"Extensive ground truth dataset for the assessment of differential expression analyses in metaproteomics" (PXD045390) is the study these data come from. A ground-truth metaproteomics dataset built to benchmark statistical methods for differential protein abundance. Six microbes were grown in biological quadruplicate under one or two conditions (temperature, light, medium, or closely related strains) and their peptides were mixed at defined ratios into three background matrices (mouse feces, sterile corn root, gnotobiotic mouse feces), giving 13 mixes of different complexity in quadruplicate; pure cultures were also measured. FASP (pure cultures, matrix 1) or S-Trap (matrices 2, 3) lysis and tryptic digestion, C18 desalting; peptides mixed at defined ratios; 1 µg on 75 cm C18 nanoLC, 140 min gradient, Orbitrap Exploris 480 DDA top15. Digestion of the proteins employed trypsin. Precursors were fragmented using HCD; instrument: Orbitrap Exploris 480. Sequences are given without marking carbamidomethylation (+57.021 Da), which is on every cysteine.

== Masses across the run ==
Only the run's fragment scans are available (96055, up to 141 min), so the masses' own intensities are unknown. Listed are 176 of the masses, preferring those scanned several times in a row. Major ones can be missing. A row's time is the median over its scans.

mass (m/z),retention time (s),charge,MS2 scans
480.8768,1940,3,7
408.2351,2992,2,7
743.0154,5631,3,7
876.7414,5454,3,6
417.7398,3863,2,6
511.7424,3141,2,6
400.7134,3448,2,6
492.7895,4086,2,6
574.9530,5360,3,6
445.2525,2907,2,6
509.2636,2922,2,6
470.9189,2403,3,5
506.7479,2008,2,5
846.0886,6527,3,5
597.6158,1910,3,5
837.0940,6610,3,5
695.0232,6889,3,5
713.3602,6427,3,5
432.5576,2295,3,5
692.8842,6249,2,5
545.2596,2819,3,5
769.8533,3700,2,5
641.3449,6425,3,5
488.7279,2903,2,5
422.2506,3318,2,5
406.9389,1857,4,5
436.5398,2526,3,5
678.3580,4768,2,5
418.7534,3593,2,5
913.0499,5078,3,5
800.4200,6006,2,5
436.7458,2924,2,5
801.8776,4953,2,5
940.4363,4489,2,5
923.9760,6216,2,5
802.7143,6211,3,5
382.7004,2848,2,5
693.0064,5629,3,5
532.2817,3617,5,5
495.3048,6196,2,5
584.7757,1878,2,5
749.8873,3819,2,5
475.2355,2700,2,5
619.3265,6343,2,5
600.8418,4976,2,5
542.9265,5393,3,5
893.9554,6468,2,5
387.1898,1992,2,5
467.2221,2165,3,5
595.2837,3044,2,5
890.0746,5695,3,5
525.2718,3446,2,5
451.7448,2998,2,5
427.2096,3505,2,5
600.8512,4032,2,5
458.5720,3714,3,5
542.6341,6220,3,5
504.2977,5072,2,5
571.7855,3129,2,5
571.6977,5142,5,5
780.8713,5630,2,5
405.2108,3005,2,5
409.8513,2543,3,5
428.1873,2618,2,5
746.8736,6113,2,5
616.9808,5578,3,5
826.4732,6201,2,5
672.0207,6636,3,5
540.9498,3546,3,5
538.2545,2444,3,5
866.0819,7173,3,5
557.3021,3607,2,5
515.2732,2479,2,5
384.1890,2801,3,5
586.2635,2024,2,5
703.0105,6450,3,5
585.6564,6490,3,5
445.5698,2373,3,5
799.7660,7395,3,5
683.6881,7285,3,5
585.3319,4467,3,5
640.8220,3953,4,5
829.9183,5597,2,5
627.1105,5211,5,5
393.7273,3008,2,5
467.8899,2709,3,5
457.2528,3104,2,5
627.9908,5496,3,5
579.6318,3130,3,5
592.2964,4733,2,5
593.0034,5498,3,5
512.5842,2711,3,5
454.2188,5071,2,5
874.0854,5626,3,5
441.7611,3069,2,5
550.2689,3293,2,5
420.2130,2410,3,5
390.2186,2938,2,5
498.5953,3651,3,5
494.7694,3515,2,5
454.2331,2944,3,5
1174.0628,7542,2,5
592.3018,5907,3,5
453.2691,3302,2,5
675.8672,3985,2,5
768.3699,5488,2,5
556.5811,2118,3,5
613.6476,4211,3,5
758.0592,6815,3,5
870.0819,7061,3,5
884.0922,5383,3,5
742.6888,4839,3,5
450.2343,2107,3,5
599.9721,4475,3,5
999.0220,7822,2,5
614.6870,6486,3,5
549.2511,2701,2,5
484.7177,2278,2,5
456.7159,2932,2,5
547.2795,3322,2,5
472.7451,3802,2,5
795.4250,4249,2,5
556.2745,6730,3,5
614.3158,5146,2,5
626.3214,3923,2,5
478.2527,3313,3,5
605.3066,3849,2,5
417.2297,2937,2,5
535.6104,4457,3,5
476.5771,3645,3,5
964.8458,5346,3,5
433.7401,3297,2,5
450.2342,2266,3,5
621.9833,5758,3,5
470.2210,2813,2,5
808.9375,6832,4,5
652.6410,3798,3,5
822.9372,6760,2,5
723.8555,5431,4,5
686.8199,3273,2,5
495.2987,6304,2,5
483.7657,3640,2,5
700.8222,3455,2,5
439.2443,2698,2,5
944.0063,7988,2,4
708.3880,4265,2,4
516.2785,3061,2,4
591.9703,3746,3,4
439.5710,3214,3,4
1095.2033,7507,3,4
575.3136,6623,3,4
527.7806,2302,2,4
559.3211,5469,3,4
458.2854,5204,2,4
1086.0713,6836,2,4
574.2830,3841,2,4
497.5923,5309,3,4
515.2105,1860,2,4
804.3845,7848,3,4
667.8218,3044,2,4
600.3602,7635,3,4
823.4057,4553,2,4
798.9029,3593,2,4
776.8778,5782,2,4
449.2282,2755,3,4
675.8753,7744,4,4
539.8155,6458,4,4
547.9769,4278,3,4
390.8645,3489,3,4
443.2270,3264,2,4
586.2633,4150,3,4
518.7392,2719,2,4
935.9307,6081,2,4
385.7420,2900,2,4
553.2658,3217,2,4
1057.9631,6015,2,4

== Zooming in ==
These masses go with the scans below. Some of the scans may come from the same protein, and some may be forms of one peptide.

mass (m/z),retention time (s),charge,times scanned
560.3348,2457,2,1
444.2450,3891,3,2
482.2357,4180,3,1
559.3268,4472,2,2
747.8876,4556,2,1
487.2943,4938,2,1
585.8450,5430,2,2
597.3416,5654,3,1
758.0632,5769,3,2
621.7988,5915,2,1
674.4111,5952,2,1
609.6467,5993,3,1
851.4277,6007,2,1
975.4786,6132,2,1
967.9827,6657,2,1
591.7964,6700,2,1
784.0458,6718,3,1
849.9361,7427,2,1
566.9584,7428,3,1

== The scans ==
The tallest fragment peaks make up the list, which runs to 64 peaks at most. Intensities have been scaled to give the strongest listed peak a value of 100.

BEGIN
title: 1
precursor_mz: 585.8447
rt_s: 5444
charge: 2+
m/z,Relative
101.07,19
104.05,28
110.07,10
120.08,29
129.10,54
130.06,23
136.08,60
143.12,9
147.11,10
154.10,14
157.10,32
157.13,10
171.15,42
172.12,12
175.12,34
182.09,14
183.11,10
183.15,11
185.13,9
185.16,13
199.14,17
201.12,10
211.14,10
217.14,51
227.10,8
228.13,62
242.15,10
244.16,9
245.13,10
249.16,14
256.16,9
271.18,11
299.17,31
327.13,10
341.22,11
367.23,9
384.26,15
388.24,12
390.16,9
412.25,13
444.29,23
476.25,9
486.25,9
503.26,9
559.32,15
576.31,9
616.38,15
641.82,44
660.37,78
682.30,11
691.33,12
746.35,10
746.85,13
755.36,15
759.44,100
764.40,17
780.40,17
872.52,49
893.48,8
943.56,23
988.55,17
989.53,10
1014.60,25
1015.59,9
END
Identified fragments:
- y1 +R, 175.12
- y4 +GVI, 444.29
- y5 +D, 559.32
- y6 +T, 660.37
- y7 +V, 759.44
- y8 +L, 872.52
- y9 +A, 943.56
- y10 +A, 1014.60
- b2 +GV, 157.10
- b3 +A, 228.13
- b4 +A, 299.17
- y2-NH3, 271.18
- a2, 129.10
- int AL-CO, 157.13
- int VT-H2O, 183.11
- int AL, 185.13
- int VT, 201.12
- int VAA, 242.15
- int AAL, 256.16
First choice: GVAALVTDGVIR 0.99

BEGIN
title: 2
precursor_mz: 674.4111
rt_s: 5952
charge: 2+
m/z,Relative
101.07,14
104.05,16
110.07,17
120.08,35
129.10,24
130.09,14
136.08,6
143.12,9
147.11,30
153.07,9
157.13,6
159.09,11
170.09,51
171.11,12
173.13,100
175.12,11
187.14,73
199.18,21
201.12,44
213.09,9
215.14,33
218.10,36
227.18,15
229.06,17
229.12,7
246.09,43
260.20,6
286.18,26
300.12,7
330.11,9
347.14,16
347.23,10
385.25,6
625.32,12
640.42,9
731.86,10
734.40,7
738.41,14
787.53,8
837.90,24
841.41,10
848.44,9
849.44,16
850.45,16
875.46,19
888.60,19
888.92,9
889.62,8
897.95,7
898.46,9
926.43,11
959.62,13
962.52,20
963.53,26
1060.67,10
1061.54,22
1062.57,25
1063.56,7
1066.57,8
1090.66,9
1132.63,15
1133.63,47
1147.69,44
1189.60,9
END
Identified fragments:
- y1 +K, 147.11
- y2 +L, 260.20
- y7, 787.53
- y9 +AT, 959.62
- y10 +T, 1060.67
- y11 +S, 1147.69
- b2 +TV, 201.12
- y1-H2O, 129.10
- y1-NH3, 130.09
- a2, 173.13
- int ATL, 286.18
First choice: TVSTATLTTVLLK 0.99
Probably co-isolated: NMTPDSWQWHLYDTVK (3+), giving b2 246.09, b3 347.14, y3 347.23, y5 625.32, y6 738.41, y7 875.46, y8 1061.54, y9 1189.60

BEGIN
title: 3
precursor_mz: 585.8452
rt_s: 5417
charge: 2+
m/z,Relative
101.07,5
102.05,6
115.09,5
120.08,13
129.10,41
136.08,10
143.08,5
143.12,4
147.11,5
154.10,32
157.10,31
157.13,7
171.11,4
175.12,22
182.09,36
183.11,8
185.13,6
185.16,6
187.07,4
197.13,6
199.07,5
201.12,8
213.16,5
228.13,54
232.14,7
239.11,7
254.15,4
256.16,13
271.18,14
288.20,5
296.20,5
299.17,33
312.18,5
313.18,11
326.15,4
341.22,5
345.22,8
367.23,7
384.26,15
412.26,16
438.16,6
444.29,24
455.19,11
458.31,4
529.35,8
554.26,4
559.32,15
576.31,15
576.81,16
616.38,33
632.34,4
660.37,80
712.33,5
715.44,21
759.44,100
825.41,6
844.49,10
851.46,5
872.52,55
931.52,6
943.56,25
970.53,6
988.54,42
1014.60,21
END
Same precursor as scan 1 and at about the same time. Recurring here: scan 1's y1, y4, y5, y6, y7, y8, y9 and y10.
Identified fragments:
- y1 +R, 175.12
- y2 +I, 288.20
- y4 +GV, 444.29
- y5 +D, 559.32
- y6 +T, 660.37
- y7 +V, 759.44
- y8 +L, 872.52
- y9 +A, 943.56
- y10 +A, 1014.60
- b2 +GV, 157.10
- b3 +A, 228.13
- b4 +A, 299.17
- b5 +L, 412.26
- y2-NH3, 271.18
- a2, 129.10
- a5, 384.26
- int AA-CO, 115.09
- int AA, 143.08
- int VA-CO, 143.12
- int AL-CO, 157.13
- int VA, 171.11
- int VT-H2O, 183.11
- int AL, 185.13
- int LV-CO, 185.16
- int VT, 201.12
- int LV, 213.16
- int AAL, 256.16
First choice: GVAALVTDGVIR 0.99

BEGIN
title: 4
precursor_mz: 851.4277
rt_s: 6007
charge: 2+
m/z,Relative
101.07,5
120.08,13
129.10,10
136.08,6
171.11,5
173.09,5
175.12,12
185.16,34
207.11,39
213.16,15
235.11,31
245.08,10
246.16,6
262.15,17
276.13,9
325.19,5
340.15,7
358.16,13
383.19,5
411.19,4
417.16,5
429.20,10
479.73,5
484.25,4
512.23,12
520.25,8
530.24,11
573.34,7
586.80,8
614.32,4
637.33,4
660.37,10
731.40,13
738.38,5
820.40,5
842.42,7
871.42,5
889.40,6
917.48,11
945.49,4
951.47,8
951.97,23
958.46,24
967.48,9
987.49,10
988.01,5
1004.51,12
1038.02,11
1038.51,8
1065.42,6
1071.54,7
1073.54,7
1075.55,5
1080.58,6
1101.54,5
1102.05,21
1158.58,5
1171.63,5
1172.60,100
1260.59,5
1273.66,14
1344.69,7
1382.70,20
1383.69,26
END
Identified fragments:
- y1 +R, 175.12
- y5, 573.34
- y6 +S, 660.37
- y7 +A, 731.40
- y8 +W, 917.48
- y9 +S, 1004.51
- y10 +A, 1075.55
- y11 +P, 1172.60
- y11^2+, 586.80
- y12 +T, 1273.66
- y12^2+, 637.33
- y13 +A, 1344.69
- b2 +ED, 245.08
- b3 +L, 358.16
- b4 +A, 429.20
- b5 +T, 530.24
- y9-NH3, 987.49
- b3-H2O, 340.15
- b4-H2O, 411.19
- b5-H2O, 512.23
- prec-H2O^2+, 842.42
First choice: EDLATPASWASPISTR 0.99

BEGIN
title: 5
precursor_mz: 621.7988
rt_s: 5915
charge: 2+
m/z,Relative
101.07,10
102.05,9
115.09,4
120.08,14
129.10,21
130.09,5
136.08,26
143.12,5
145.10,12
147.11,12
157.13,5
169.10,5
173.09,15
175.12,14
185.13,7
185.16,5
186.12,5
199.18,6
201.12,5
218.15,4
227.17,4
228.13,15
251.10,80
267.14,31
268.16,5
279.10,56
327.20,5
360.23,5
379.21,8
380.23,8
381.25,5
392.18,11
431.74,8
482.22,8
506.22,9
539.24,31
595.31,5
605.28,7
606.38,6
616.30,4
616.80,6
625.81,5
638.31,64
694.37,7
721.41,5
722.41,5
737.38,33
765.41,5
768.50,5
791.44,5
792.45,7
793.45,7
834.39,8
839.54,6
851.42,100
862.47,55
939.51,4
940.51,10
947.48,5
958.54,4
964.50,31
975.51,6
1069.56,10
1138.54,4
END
Identified fragments:
- y1 +R, 175.12
- y3 +GF, 379.21
- y4 +C, 539.24
- y5 +V, 638.31
- y6 +V, 737.38
- y7 +N, 851.42
- y8 +I, 964.50
- b2 +DY, 279.10
- b3 +I, 392.18
- b4 +N, 506.22
- y7-NH3, 834.39
- y8-NH3, 947.48
- a2, 251.10
- int IN, 228.13
- int INV, 327.20
- imm F, 120.08
- imm Y, 136.08
First choice: DYINVVCGFR 0.99

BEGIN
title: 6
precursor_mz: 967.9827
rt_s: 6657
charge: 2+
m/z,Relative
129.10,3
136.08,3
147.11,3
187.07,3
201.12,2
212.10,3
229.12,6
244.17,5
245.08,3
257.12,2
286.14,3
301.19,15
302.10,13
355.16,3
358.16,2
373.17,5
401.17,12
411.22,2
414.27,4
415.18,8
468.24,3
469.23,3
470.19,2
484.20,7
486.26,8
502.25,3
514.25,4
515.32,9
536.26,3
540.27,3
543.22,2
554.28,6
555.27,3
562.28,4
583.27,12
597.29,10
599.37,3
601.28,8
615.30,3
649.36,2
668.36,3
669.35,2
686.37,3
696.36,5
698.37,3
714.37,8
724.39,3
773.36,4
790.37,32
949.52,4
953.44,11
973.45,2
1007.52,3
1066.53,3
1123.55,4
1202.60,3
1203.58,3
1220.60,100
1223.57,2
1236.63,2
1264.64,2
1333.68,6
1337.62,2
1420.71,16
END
Identified fragments:
- y1 +K, 147.11
- y5, 562.28
- y7 +PM, 790.37
- y8 +Y, 953.44
- y9 +L, 1066.53
- y10 +G, 1123.55
- y11 +P, 1220.60
- y12 +L, 1333.68
- y13 +S, 1420.71
- b2 +ID, 229.12
- b3 +E, 358.16
- b4 +G, 415.18
- b5 +V, 514.25
- b6 +S, 601.28
- b7 +L, 714.37
- y1-H2O, 129.10
- y11-H2O, 1202.60
- y11-NH3, 1203.58
- b6-H2O, 583.27
- b7-H2O, 696.36
- a2, 201.12
- a5, 486.26
- a7, 686.37
- int EG, 187.07
- int DE, 245.08
- int EGV, 286.14
- int DEG, 302.10
- int EGVS, 373.17
- int DEGV, 401.17
- int PMNAE, 543.22
- imm Y, 136.08
First choice: IDEGVSLPGLYPMNAETK picked at isotope +1 0.99

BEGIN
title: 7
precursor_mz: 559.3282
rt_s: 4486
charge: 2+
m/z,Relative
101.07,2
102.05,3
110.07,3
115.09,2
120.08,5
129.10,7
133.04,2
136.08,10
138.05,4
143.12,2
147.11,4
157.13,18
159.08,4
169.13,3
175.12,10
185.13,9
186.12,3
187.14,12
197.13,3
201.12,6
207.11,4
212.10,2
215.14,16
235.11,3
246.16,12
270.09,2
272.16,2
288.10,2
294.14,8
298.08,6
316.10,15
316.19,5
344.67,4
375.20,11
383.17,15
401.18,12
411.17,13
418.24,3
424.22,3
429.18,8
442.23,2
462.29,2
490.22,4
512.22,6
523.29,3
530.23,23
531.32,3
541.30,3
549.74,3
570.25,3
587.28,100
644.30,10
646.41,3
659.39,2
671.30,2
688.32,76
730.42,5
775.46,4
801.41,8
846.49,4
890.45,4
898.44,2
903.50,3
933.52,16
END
Identified fragments:
- y1 +K, 147.11
- y4 +TTL, 462.29
- y6 +AI, 646.41
- y7 +E, 775.46
- y8 +A, 846.49
- y9 +S, 933.52
- b2 +AL, 185.13
- b3 +S, 272.16
- y1-H2O, 129.10
- a2, 157.13
- imm E, 102.05
First choice: ALSAEAITTLK 0.90
Probably co-isolated: DLCAQLGVSR (2+), giving y1 175.12, y4 418.24, y5 531.32, y7 730.42, y8 890.45

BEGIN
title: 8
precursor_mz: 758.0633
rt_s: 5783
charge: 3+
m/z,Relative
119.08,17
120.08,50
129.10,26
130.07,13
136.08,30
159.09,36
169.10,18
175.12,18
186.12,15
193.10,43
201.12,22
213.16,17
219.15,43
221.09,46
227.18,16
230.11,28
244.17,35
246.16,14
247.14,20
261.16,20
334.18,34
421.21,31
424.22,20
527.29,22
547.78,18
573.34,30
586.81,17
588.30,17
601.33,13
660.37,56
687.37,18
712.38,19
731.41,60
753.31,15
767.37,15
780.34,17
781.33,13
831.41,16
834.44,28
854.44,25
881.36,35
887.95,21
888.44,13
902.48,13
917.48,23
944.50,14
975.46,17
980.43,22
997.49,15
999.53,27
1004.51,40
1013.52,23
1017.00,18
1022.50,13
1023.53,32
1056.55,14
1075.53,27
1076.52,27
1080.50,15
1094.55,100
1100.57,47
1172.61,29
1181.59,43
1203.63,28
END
Compared with scan 4, this peptide measures about 570.33 Da heavier. The peaks in common include that scan's y1, y5, y6, y7, y8, y9, y11 and y11^2+. Shifted by that mass: that scan's b4 to 999.53 (b9 here), b5 to 1100.57 (b10 here).
Identified fragments:
- y1 +R, 175.12
- y5, 573.34
- y6 +S, 660.37
- y7 +A, 731.41
- y8 +W, 917.48
- y9 +S, 1004.51
- y11 +PA, 1172.61
- y11^2+, 586.81
- y19^2+, 1013.52
- b2 +FV, 247.14
- b9, 999.53
- b10 +T, 1100.57
- a2, 219.15
- imm F, 120.08
- imm W, 159.09
First choice: FVPAREDLATPASWASPISTR 0.90
Probably co-isolated: GYLSPYFVTNPEK (2+), giving b2 221.09, b3 334.18, b4 421.21, y5 588.30, y7 834.44, y9 1094.55, y10 1181.59

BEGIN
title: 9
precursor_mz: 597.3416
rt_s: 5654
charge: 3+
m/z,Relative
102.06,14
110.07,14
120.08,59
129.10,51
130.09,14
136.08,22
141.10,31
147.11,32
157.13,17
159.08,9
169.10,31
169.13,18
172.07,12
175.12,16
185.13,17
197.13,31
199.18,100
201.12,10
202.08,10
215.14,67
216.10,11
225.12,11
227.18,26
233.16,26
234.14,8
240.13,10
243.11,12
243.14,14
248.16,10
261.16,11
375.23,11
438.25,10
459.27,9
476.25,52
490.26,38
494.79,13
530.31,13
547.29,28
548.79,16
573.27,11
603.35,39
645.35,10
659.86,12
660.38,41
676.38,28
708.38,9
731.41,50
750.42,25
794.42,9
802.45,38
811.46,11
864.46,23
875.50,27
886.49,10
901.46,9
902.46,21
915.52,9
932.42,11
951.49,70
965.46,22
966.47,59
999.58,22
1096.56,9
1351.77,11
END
Identified fragments:
- y1 +K, 147.11
- y2 +T, 248.16
- y4 +PM, 476.25
- y5 +A, 547.29
- y6 +L, 660.38
- y7 +A, 731.41
- y8 +A, 802.45
- y9 +L, 915.52
- y13, 1351.77
- y13^2+, 676.38
- y16^2+ +AAK, 811.46
- b2 +AP, 169.10
- b3 +A, 240.13
- b9, 875.50
- b9^2+, 438.25
- b10^2+ +L, 494.79
- b11^2+ +A, 530.31
- y1-H2O, 129.10
- y1-NH3, 130.09
- a2, 141.10
- imm E, 102.06
First choice: APAAKPPLELAALAPMTK 0.90
Probably co-isolated: EISNFIDLSR (2+), giving y1 175.12, b2 243.14, y3 375.23, y4 490.26, y5 603.35, y6 750.42, y7 864.46, y8 951.49

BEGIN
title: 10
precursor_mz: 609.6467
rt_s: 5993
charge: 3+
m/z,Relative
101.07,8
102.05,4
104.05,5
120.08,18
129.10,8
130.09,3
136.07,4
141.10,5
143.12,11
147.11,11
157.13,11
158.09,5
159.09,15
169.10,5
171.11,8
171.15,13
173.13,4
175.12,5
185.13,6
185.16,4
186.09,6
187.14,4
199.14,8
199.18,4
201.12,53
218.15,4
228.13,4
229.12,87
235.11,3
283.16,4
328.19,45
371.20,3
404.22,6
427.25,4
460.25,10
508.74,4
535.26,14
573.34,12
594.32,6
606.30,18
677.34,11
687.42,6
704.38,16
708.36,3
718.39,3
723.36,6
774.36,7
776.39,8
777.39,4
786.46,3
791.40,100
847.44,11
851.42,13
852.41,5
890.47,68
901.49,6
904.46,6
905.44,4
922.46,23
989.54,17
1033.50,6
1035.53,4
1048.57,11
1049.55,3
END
Identified fragments:
- y1 +R, 175.12
- y3 +TQ, 404.22
- y4 +M, 535.26
- y5 +A, 606.30
- y6 +A, 677.34
- y8 +IN, 904.46
- b2 +AP, 169.10
- b6, 594.32
- b7 +E, 723.36
- b8 +Q, 851.42
- b9 +A, 922.46
- b10 +I, 1035.53
- y1-NH3, 158.09
- y7-NH3, 774.36
- y13-NH3^2+, 708.36
- b9-NH3, 905.44
- a2, 141.10
- imm Q, 101.07
- imm E, 102.05
- imm M, 104.05
First choice: APPQTVEQAINAAMTQR picked at isotope +1 0.99

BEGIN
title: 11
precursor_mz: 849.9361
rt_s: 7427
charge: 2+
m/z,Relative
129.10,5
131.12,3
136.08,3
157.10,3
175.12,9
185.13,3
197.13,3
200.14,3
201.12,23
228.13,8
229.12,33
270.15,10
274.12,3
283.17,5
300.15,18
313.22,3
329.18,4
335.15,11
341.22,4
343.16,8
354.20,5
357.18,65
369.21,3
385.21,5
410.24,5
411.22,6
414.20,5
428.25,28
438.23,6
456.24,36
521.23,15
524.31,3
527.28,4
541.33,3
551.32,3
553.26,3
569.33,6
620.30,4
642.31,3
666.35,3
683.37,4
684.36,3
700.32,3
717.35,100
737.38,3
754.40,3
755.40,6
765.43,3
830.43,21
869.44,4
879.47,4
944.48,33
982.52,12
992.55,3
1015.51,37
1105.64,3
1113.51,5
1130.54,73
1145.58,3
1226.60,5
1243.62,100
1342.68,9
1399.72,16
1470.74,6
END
Identified fragments:
- y1 +R, 175.12
- y2 +C, 335.15
- y3 +W, 521.23
- y4 +V, 620.30
- y5 +P, 717.35
- y6 +L, 830.43
- y7 +N, 944.48
- y8 +A, 1015.51
- y9 +D, 1130.54
- y10 +L, 1243.62
- y11 +V, 1342.68
- y12 +G, 1399.72
- y13 +A, 1470.74
- b2 +DL, 229.12
- b3 +A, 300.15
- b4 +G, 357.18
- b5 +V, 456.24
- b6 +L, 569.33
- b7 +D, 684.36
- b8 +A, 755.40
- b9 +N, 869.44
- b10 +L, 982.52
- y5-NH3, 700.32
- y9-NH3, 1113.51
- y10-NH3, 1226.60
- b5-H2O, 438.23
- b6-H2O, 551.32
- b8-H2O, 737.38
- a2, 201.12
- a4, 329.18
- a5, 428.25
- a6, 541.33
- int GV-CO, 129.10
- int GV, 157.10
- int LA, 185.13
- int PV, 197.13
- int NL-CO, 200.14
- int NL, 228.13
- int LAGV, 341.22
- int GVLD, 385.21
- int LDAN, 414.20
First choice: DLAGVLDANLPVWCR 0.99

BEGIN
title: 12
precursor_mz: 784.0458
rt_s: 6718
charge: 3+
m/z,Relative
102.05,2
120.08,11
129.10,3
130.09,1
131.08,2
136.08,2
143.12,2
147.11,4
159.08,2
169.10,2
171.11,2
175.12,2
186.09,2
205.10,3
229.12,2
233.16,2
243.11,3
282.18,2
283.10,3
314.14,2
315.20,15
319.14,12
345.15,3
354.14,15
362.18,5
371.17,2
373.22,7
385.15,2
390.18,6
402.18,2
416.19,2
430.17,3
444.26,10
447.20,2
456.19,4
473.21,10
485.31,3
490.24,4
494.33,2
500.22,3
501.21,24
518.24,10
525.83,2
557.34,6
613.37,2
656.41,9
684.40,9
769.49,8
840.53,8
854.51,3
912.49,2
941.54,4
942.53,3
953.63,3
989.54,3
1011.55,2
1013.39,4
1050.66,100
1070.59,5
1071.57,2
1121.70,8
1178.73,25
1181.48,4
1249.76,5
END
Identified fragments:
- y1 +K, 147.11
- y3 +PA, 315.20
- y5 +GL, 485.31
- y6 +Q, 613.37
- y7 +A, 684.40
- y9 +AV, 854.51
- y10 +S, 941.54
- y11 +E, 1070.59
- b2 +SA, 159.08
- b10, 1013.39
- b12 +PA, 1181.48
- y1-H2O, 129.10
- y1-NH3, 130.09
- a2, 131.08
- imm E, 102.05
- imm F, 120.08
First choice: SASFGDGFDEPAVESAVAQGLPAK 0.90
Probably co-isolated: FGNAGAPLALVIAPTR (2+), giving y1 175.12, b2 205.10, b3 319.14, y3 373.22, b4 390.18, y4 444.26, b5 447.20, b6 518.24, y5 557.34, y6 656.41, y7 769.49, y8 840.53, b10 912.49, y10 1050.66, y11 1121.70, y12 1178.73, y13 1249.76

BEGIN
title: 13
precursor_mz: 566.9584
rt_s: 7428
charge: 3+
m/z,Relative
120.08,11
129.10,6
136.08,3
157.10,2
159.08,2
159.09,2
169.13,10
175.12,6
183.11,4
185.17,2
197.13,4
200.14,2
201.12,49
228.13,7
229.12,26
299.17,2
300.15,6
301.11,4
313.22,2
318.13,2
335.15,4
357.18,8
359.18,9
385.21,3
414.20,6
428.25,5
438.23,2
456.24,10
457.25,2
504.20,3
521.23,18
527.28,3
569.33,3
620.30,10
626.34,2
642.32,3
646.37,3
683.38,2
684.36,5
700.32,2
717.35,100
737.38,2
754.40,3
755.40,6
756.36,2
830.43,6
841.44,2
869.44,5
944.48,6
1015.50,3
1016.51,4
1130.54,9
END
Same neutral mass as scan 11, in a different charge state and at about the same time. Shared peaks include that scan's y2, y3, y4, y5, y6, y7, y8 and y9.
Identified fragments:
- y1 +R, 175.12
- y2 +C, 335.15
- y3 +W, 521.23
- y4 +V, 620.30
- y5 +P, 717.35
- y5^2+, 359.18
- y6 +L, 830.43
- y7 +N, 944.48
- y8 +A, 1015.50
- y9 +D, 1130.54
- b2 +DL, 229.12
- b3 +A, 300.15
- b4 +G, 357.18
- b5 +V, 456.24
- b6 +L, 569.33
- b7 +D, 684.36
- b8 +A, 755.40
- b9 +N, 869.44
- y2-NH3, 318.13
- y3-NH3, 504.20
- y5-NH3, 700.32
- b5-H2O, 438.23
- b8-H2O, 737.38
- a2, 201.12
- a5, 428.25
- a9, 841.44
- int GV-CO, 129.10
- int GV, 157.10
- int PV-CO, 169.13
- int PV, 197.13
- int NL-CO, 200.14
- int NL, 228.13
- int DAN, 301.11
- int GVLD, 385.21
- int LDAN, 414.20
- imm W, 159.09
- y8 M+1, 1016.51
First choice: DLAGVLDANLPVWCR 0.99

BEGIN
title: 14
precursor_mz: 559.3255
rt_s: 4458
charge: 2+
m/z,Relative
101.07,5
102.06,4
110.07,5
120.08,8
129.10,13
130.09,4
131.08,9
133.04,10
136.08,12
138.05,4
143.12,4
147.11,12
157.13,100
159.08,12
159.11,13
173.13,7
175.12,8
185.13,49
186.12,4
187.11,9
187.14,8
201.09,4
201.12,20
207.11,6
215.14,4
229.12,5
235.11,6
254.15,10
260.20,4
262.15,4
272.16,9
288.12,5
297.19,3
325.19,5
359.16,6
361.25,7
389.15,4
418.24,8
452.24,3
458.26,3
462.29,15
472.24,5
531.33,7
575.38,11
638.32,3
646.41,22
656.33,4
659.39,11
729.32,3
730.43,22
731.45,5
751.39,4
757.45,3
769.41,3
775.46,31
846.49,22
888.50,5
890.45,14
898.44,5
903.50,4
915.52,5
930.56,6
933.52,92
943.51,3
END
Same precursor as scan 7 and at about the same time. Recurring here: that scan's b2, b3, y1, y4, y6, y7, y8 and y9.
Identified fragments:
- y1 +K, 147.11
- y2 +L, 260.20
- y3 +T, 361.25
- y4 +T, 462.29
- y5 +I, 575.38
- y6 +A, 646.41
- y7 +E, 775.46
- y8 +A, 846.49
- y9 +S, 933.52
- b2 +AL, 185.13
- b3 +S, 272.16
- b5 +AE, 472.24
- y1-H2O, 129.10
- y1-NH3, 130.09
- y7-H2O, 757.45
- y9-H2O, 915.52
- y9-H2O^2+, 458.26
- b3-H2O, 254.15
- b4-H2O, 325.19
- a2, 157.13
- int SA-CO, 131.08
- int SA, 159.08
- int LS-CO, 173.13
- int IT-CO, 187.14
- int AE, 201.09
- int LS, 201.12
- int IT, 215.14
- int SAE, 288.12
- int SAEA, 359.16
- imm E, 102.06
First choice: ALSAEAITTLK 0.99
Probably co-isolated: DLCAQLGVSR (2+), giving y1 175.12, b2 229.12, y2 262.15, b3 389.15, y4 418.24, y5 531.33, y8 890.45

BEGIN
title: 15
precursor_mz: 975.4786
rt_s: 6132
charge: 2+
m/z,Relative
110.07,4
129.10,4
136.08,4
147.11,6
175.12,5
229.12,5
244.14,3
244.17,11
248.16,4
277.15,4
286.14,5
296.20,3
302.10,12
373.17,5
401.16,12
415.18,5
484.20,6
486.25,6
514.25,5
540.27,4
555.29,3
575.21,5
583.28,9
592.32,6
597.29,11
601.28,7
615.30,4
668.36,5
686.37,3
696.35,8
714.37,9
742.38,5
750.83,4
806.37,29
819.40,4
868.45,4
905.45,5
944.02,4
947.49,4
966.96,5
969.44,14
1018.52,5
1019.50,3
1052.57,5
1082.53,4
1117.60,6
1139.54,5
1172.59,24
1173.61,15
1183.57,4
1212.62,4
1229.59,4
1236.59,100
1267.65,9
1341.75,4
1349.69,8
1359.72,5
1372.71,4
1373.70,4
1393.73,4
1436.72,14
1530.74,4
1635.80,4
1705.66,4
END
Identified fragments:
- y1 +K, 147.11
- y2 +T, 248.16
- y7, 806.37
- y8 +Y, 969.44
- y9 +L, 1082.53
- y10 +G, 1139.54
- y11 +P, 1236.59
- y12 +L, 1349.69
- y13 +S, 1436.72
- b2 +ID, 229.12
- b4 +EG, 415.18
- b5 +V, 514.25
- b6 +S, 601.28
- b7 +L, 714.37
- b9 +PG, 868.45
- y1-H2O, 129.10
- y7-CH4SO, 742.38
- y9-CH4SO, 1018.52
- y11-CH4SO, 1172.59
- y13-CH4SO, 1372.71
- b6-H2O, 583.28
- b7-H2O, 696.35
- a5, 486.25
- a7, 686.37
- prec-NH3^2+, 966.96
- int LY, 277.15
- int EGV, 286.14
- int DEG, 302.10
- int EGVS, 373.17
- int DEGV, 401.16
- imm Y, 136.08
- y13-CH4SO M+1, 1373.70
First choice: IDEGVSLPGLYPM(ox)NAETK 0.99

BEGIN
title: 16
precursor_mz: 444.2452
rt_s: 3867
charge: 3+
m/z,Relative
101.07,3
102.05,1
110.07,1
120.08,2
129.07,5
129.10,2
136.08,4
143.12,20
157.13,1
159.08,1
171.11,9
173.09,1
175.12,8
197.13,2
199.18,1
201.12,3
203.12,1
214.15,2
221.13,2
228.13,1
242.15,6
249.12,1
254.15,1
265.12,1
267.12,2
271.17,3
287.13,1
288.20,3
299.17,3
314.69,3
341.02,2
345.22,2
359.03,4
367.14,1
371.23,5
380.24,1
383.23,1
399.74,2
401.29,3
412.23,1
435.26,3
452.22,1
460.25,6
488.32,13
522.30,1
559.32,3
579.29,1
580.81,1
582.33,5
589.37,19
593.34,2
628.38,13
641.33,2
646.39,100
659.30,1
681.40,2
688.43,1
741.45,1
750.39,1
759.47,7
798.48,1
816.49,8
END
Identified fragments: no ion series assigned
First choice: unidentified
A peptide near this m/z would explain some peaks: AGIGTSLIR (2+), giving b2 129.07, y1 175.12, b3 242.15, y2 288.20, b4 299.17, y3 401.29, y4 488.32, y5 589.37, y6 646.39, y7 759.47, y8 816.49

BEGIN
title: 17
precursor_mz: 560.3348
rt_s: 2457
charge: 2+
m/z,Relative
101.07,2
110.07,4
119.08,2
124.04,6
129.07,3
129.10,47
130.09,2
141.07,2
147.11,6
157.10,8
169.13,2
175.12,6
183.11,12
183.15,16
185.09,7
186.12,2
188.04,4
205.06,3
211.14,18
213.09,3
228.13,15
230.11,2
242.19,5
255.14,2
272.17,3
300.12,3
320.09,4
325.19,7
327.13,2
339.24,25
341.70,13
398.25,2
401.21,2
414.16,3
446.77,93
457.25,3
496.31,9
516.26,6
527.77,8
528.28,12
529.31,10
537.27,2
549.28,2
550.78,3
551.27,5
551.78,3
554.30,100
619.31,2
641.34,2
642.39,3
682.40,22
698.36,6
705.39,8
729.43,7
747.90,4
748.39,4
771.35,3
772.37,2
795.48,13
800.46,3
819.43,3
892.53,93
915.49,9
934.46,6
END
Identified fragments:
- y1 +R, 175.12
- y2 +P, 272.17
- y4 +GQ, 457.25
- y5 +P, 554.30
- y6 +K, 682.40
- y6^2+, 341.70
- y7 +L, 795.48
- y7^2+, 398.25
- y8 +P, 892.53
- y8^2+, 446.77
- y9^2+ +V, 496.31
- b2 +GA, 129.07
- b3 +V, 228.13
- b4 +P, 325.19
- y2-NH3, 255.14
- y5-NH3, 537.27
- a2, 101.07
- int PL-CO, 183.15
- int PL, 211.14
- int LK, 242.19
- int PLK, 339.24
First choice: GAVPLKPGQPR 0.99
Probably co-isolated: SPDNPFEGKK (2+), giving y1 147.11, b2 185.09, b3 300.12, b4 414.16, y6 705.39, y7 819.43, y8 934.46

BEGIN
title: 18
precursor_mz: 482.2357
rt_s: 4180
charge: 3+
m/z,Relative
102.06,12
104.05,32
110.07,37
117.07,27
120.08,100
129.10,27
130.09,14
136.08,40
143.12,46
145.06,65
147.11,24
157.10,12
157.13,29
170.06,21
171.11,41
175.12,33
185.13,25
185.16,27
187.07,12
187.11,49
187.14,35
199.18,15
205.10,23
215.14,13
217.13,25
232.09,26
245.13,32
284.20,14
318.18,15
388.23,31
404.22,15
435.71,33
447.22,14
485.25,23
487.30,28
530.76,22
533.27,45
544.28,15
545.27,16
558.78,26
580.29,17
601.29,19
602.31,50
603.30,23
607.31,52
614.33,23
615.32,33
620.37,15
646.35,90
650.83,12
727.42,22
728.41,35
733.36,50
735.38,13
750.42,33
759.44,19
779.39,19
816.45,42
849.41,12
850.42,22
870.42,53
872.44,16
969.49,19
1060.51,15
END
Identified fragments:
- y1 +R, 175.12
- y4 +GGV, 388.23
- y5 +V, 487.30
- y7 +MD, 733.36
- y8 +H, 870.42
- y8^2+, 435.71
- y9 +V, 969.49
- y9^2+, 485.25
- y10^2+ +F, 558.78
- y11^2+ +P, 607.31
- y12^2+ +S, 650.83
- b2 +SG, 145.06
- b3 +S, 232.09
- a2, 117.07
- imm M, 104.05
- imm H, 110.07
- imm F, 120.08
First choice: SGSPFVHMDVGGVR 0.99
Probably co-isolated: FGILEQTR (2+), giving b2 205.10, b3 318.18, y3 404.22, y4 533.27, y5 646.35, y6 759.44, y7 816.45

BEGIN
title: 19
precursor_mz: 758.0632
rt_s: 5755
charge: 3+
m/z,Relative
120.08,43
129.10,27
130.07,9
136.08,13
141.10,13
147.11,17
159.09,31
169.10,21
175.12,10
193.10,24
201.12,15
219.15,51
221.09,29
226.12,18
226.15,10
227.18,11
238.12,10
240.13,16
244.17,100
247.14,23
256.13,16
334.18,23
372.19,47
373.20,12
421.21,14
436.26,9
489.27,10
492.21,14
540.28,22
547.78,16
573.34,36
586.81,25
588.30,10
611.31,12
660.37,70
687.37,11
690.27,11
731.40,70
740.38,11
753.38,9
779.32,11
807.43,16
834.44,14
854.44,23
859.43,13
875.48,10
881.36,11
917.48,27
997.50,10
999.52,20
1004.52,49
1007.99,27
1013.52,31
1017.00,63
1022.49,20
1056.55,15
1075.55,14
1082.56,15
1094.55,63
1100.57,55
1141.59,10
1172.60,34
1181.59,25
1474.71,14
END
Same precursor as scan 8 and at about the same time. Recurring here: scan 8's y5, y6, y7, y8, y9, y11, y11^2+ and y19^2+.
Identified fragments:
- y1 +R, 175.12
- y5, 573.34
- y6 +S, 660.37
- y7 +A, 731.40
- y8 +W, 917.48
- y9 +S, 1004.52
- y10 +A, 1075.55
- y11 +P, 1172.60
- y11^2+, 586.81
- y19^2+, 1013.52
- b2 +FV, 247.14
- b9, 999.52
- b10 +T, 1100.57
- b10-H2O, 1082.56
- a2, 219.15
- int PAS-H2O, 238.12
- int PAS, 256.13
- imm F, 120.08
- imm W, 159.09
First choice: FVPAREDLATPASWASPISTR 0.99
Probably co-isolated: GYLSPYFVTNPEK (2+), giving y1 147.11, b2 221.09, b3 334.18, b4 421.21, y5 588.30, y7 834.44, y8 997.50, y9 1094.55, y10 1181.59

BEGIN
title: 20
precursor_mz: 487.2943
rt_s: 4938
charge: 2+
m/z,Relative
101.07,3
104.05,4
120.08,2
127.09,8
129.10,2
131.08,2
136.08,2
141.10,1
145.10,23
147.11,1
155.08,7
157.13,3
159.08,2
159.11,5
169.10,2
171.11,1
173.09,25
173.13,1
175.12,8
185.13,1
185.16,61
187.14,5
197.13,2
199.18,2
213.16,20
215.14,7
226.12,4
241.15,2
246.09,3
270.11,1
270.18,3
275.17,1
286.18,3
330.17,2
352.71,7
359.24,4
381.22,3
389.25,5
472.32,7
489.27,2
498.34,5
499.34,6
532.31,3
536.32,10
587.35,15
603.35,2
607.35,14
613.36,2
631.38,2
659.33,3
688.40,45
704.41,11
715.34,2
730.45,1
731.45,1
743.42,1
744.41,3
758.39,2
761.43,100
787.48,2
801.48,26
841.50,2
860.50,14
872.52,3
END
Identified fragments:
- y1 +R, 175.12
- y3 +TL, 389.25
- y4 +F, 536.32
- y5 +A, 607.35
- y6 +P, 704.41
- y6^2+, 352.71
- y7 +G, 761.43
- y7^2+, 381.22
- y8 +V, 860.50
- b2 +IV, 213.16
- b3 +G, 270.18
- y7-H2O, 743.42
- y7-NH3, 744.41
- a2, 185.16
- int GP-CO, 127.09
- int PA-CO, 141.10
- int GP, 155.08
- int PA, 169.10
- int TL-CO, 187.14
- int TL-H2O, 197.13
- int TL, 215.14
- int GPA, 226.12
- imm F, 120.08
First choice: IVGPAFTLR 0.99
Probably co-isolated: TAITDIIAR (2+), giving b2 173.09, b3 286.18, y3 359.24, y4 472.32, y5 587.35, y6 688.40, y7 801.48, y8 872.52

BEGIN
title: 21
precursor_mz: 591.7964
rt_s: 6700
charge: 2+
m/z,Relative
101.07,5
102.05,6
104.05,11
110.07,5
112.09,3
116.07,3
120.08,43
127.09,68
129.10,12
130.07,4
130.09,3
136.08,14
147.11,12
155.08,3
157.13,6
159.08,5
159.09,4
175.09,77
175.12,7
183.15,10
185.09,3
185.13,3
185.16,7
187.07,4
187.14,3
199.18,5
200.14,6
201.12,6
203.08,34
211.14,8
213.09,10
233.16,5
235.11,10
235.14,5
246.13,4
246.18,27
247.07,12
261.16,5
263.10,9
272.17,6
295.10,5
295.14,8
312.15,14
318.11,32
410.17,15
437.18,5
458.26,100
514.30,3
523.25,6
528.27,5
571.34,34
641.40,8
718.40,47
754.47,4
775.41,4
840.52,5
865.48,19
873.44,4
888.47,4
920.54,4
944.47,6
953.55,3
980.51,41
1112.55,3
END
Identified fragments:
- y1 +K, 147.11
- y2 +V, 246.18
- y4 +PD, 458.26
- y7 +FFI, 865.48
- y8 +D, 980.51
- b2 +AM, 203.08
- b3 +D, 318.11
- y1-H2O, 129.10
- y1-NH3, 130.09
- a2, 175.09
- int IP-CO, 183.15
- int PD-CO, 185.09
- int IP, 211.14
- int PD, 213.09
- int FI-CO, 233.16
- int DF-CO, 235.11
- int MD, 247.07
- int FI, 261.16
- int DF, 263.10
- int FF, 295.14
- int PDV, 312.15
- int DFF, 410.17
- int DFFI, 523.25
- imm M, 104.05
- imm F, 120.08
First choice: AMDFFIPDVK 0.99

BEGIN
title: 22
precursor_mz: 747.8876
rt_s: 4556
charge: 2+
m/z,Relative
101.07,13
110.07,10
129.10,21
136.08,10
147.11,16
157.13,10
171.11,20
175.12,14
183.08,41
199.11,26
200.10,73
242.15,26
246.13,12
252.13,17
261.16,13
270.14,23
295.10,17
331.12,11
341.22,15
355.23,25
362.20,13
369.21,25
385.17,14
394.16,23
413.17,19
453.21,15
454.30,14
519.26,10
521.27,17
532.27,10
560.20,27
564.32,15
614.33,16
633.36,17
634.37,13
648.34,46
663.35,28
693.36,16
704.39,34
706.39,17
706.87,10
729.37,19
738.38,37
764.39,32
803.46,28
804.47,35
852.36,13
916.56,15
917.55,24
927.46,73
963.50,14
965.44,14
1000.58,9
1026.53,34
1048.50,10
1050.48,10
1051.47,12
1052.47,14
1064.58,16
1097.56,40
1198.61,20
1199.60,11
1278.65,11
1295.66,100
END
Identified fragments:
- y1 +K, 147.11
- y5, 564.32
- y6 +E, 693.36
- y7 +A, 764.39
- y8 +Y, 927.46
- y9 +V, 1026.53
- y10 +A, 1097.56
- y11 +T, 1198.61
- y12 +P, 1295.66
- y12^2+, 648.34
- b2 +AQ, 200.10
- y1-H2O, 129.10
- b2-NH3, 183.08
- int PTA-H2O, 252.13
- int PTA, 270.14
- int PTAV, 369.21
- int PTAVY, 532.27
- imm Q, 101.07
- imm Y, 136.08
First choice: AQPTAVYAEGFNVK 0.90
Probably co-isolated: QSDVM(ox)IVAGTLTNK (2+), giving y2 261.16, b3 331.12, y3 362.20, y6 633.36, y7 704.39, y8 803.46

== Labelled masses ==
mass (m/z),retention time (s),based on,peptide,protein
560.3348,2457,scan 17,GAVPLKPGQPR,Uncharacterized protein (Q1M946)
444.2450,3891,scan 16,unassigned,-
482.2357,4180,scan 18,SGSPFVHMDVGGVR,Murein endopeptidase K (Q1MBX7)
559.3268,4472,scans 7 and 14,ALSAEAITTLK,Uncharacterized protein (Q1M946)
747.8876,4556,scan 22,AQPTAVYAEGFNVK,Murein endopeptidase K (Q1MBX7)
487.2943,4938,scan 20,IVGPAFTLR,Uncharacterized protein (Q1M946)
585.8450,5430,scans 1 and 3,GVAALVTDGVIR,Uncharacterized protein (Q1M946)
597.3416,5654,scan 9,APAAKPPLELAALAPMTK,Murein endopeptidase K (Q1MBX7)
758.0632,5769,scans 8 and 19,FVPAREDLATPASWASPISTR,Uncharacterized protein (Q1M946)
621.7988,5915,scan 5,DYINVVCGFR,Murein endopeptidase K (Q1MBX7)
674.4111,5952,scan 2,TVSTATLTTVLLK,Uncharacterized protein (Q1M946)
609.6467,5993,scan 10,APPQTVEQAINAAMTQR picked at isotope +1,Murein endopeptidase K (Q1MBX7)
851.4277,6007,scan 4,EDLATPASWASPISTR,Uncharacterized protein (Q1M946)
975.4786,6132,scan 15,IDEGVSLPGLYPM(ox)NAETK,Uncharacterized protein (Q1M946)
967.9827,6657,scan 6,IDEGVSLPGLYPMNAETK picked at isotope +1,Uncharacterized protein (Q1M946)
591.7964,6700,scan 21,AMDFFIPDVK,Murein endopeptidase K (Q1MBX7)
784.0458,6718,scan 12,SASFGDGFDEPAVESAVAQGLPAK,Murein endopeptidase K (Q1MBX7)
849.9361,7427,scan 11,DLAGVLDANLPVWCR,Uncharacterized protein (Q1M946)
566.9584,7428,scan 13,DLAGVLDANLPVWCR,Uncharacterized protein (Q1M946)

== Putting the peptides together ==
- Scans 1, 2, 3, 4, 6, 7, 8, 11, 13, 14, 15, 17, 19 and 20: 9 peptides of Uncharacterized protein (pRL90209, Q1M946, Rhizobium johnstonii). These scans cover residues 2-25, 35-75, 112-138 and 207-224 of its 232 residues.
- Scans 5, 9, 10, 12, 18, 21 and 22: 7 peptides of Murein endopeptidase K (RL4066, Q1MBX7, Rhizobium johnstonii). These scans cover residues 121-130, 158-167, 189-202, 460-518 and 577-590 of its 615 residues.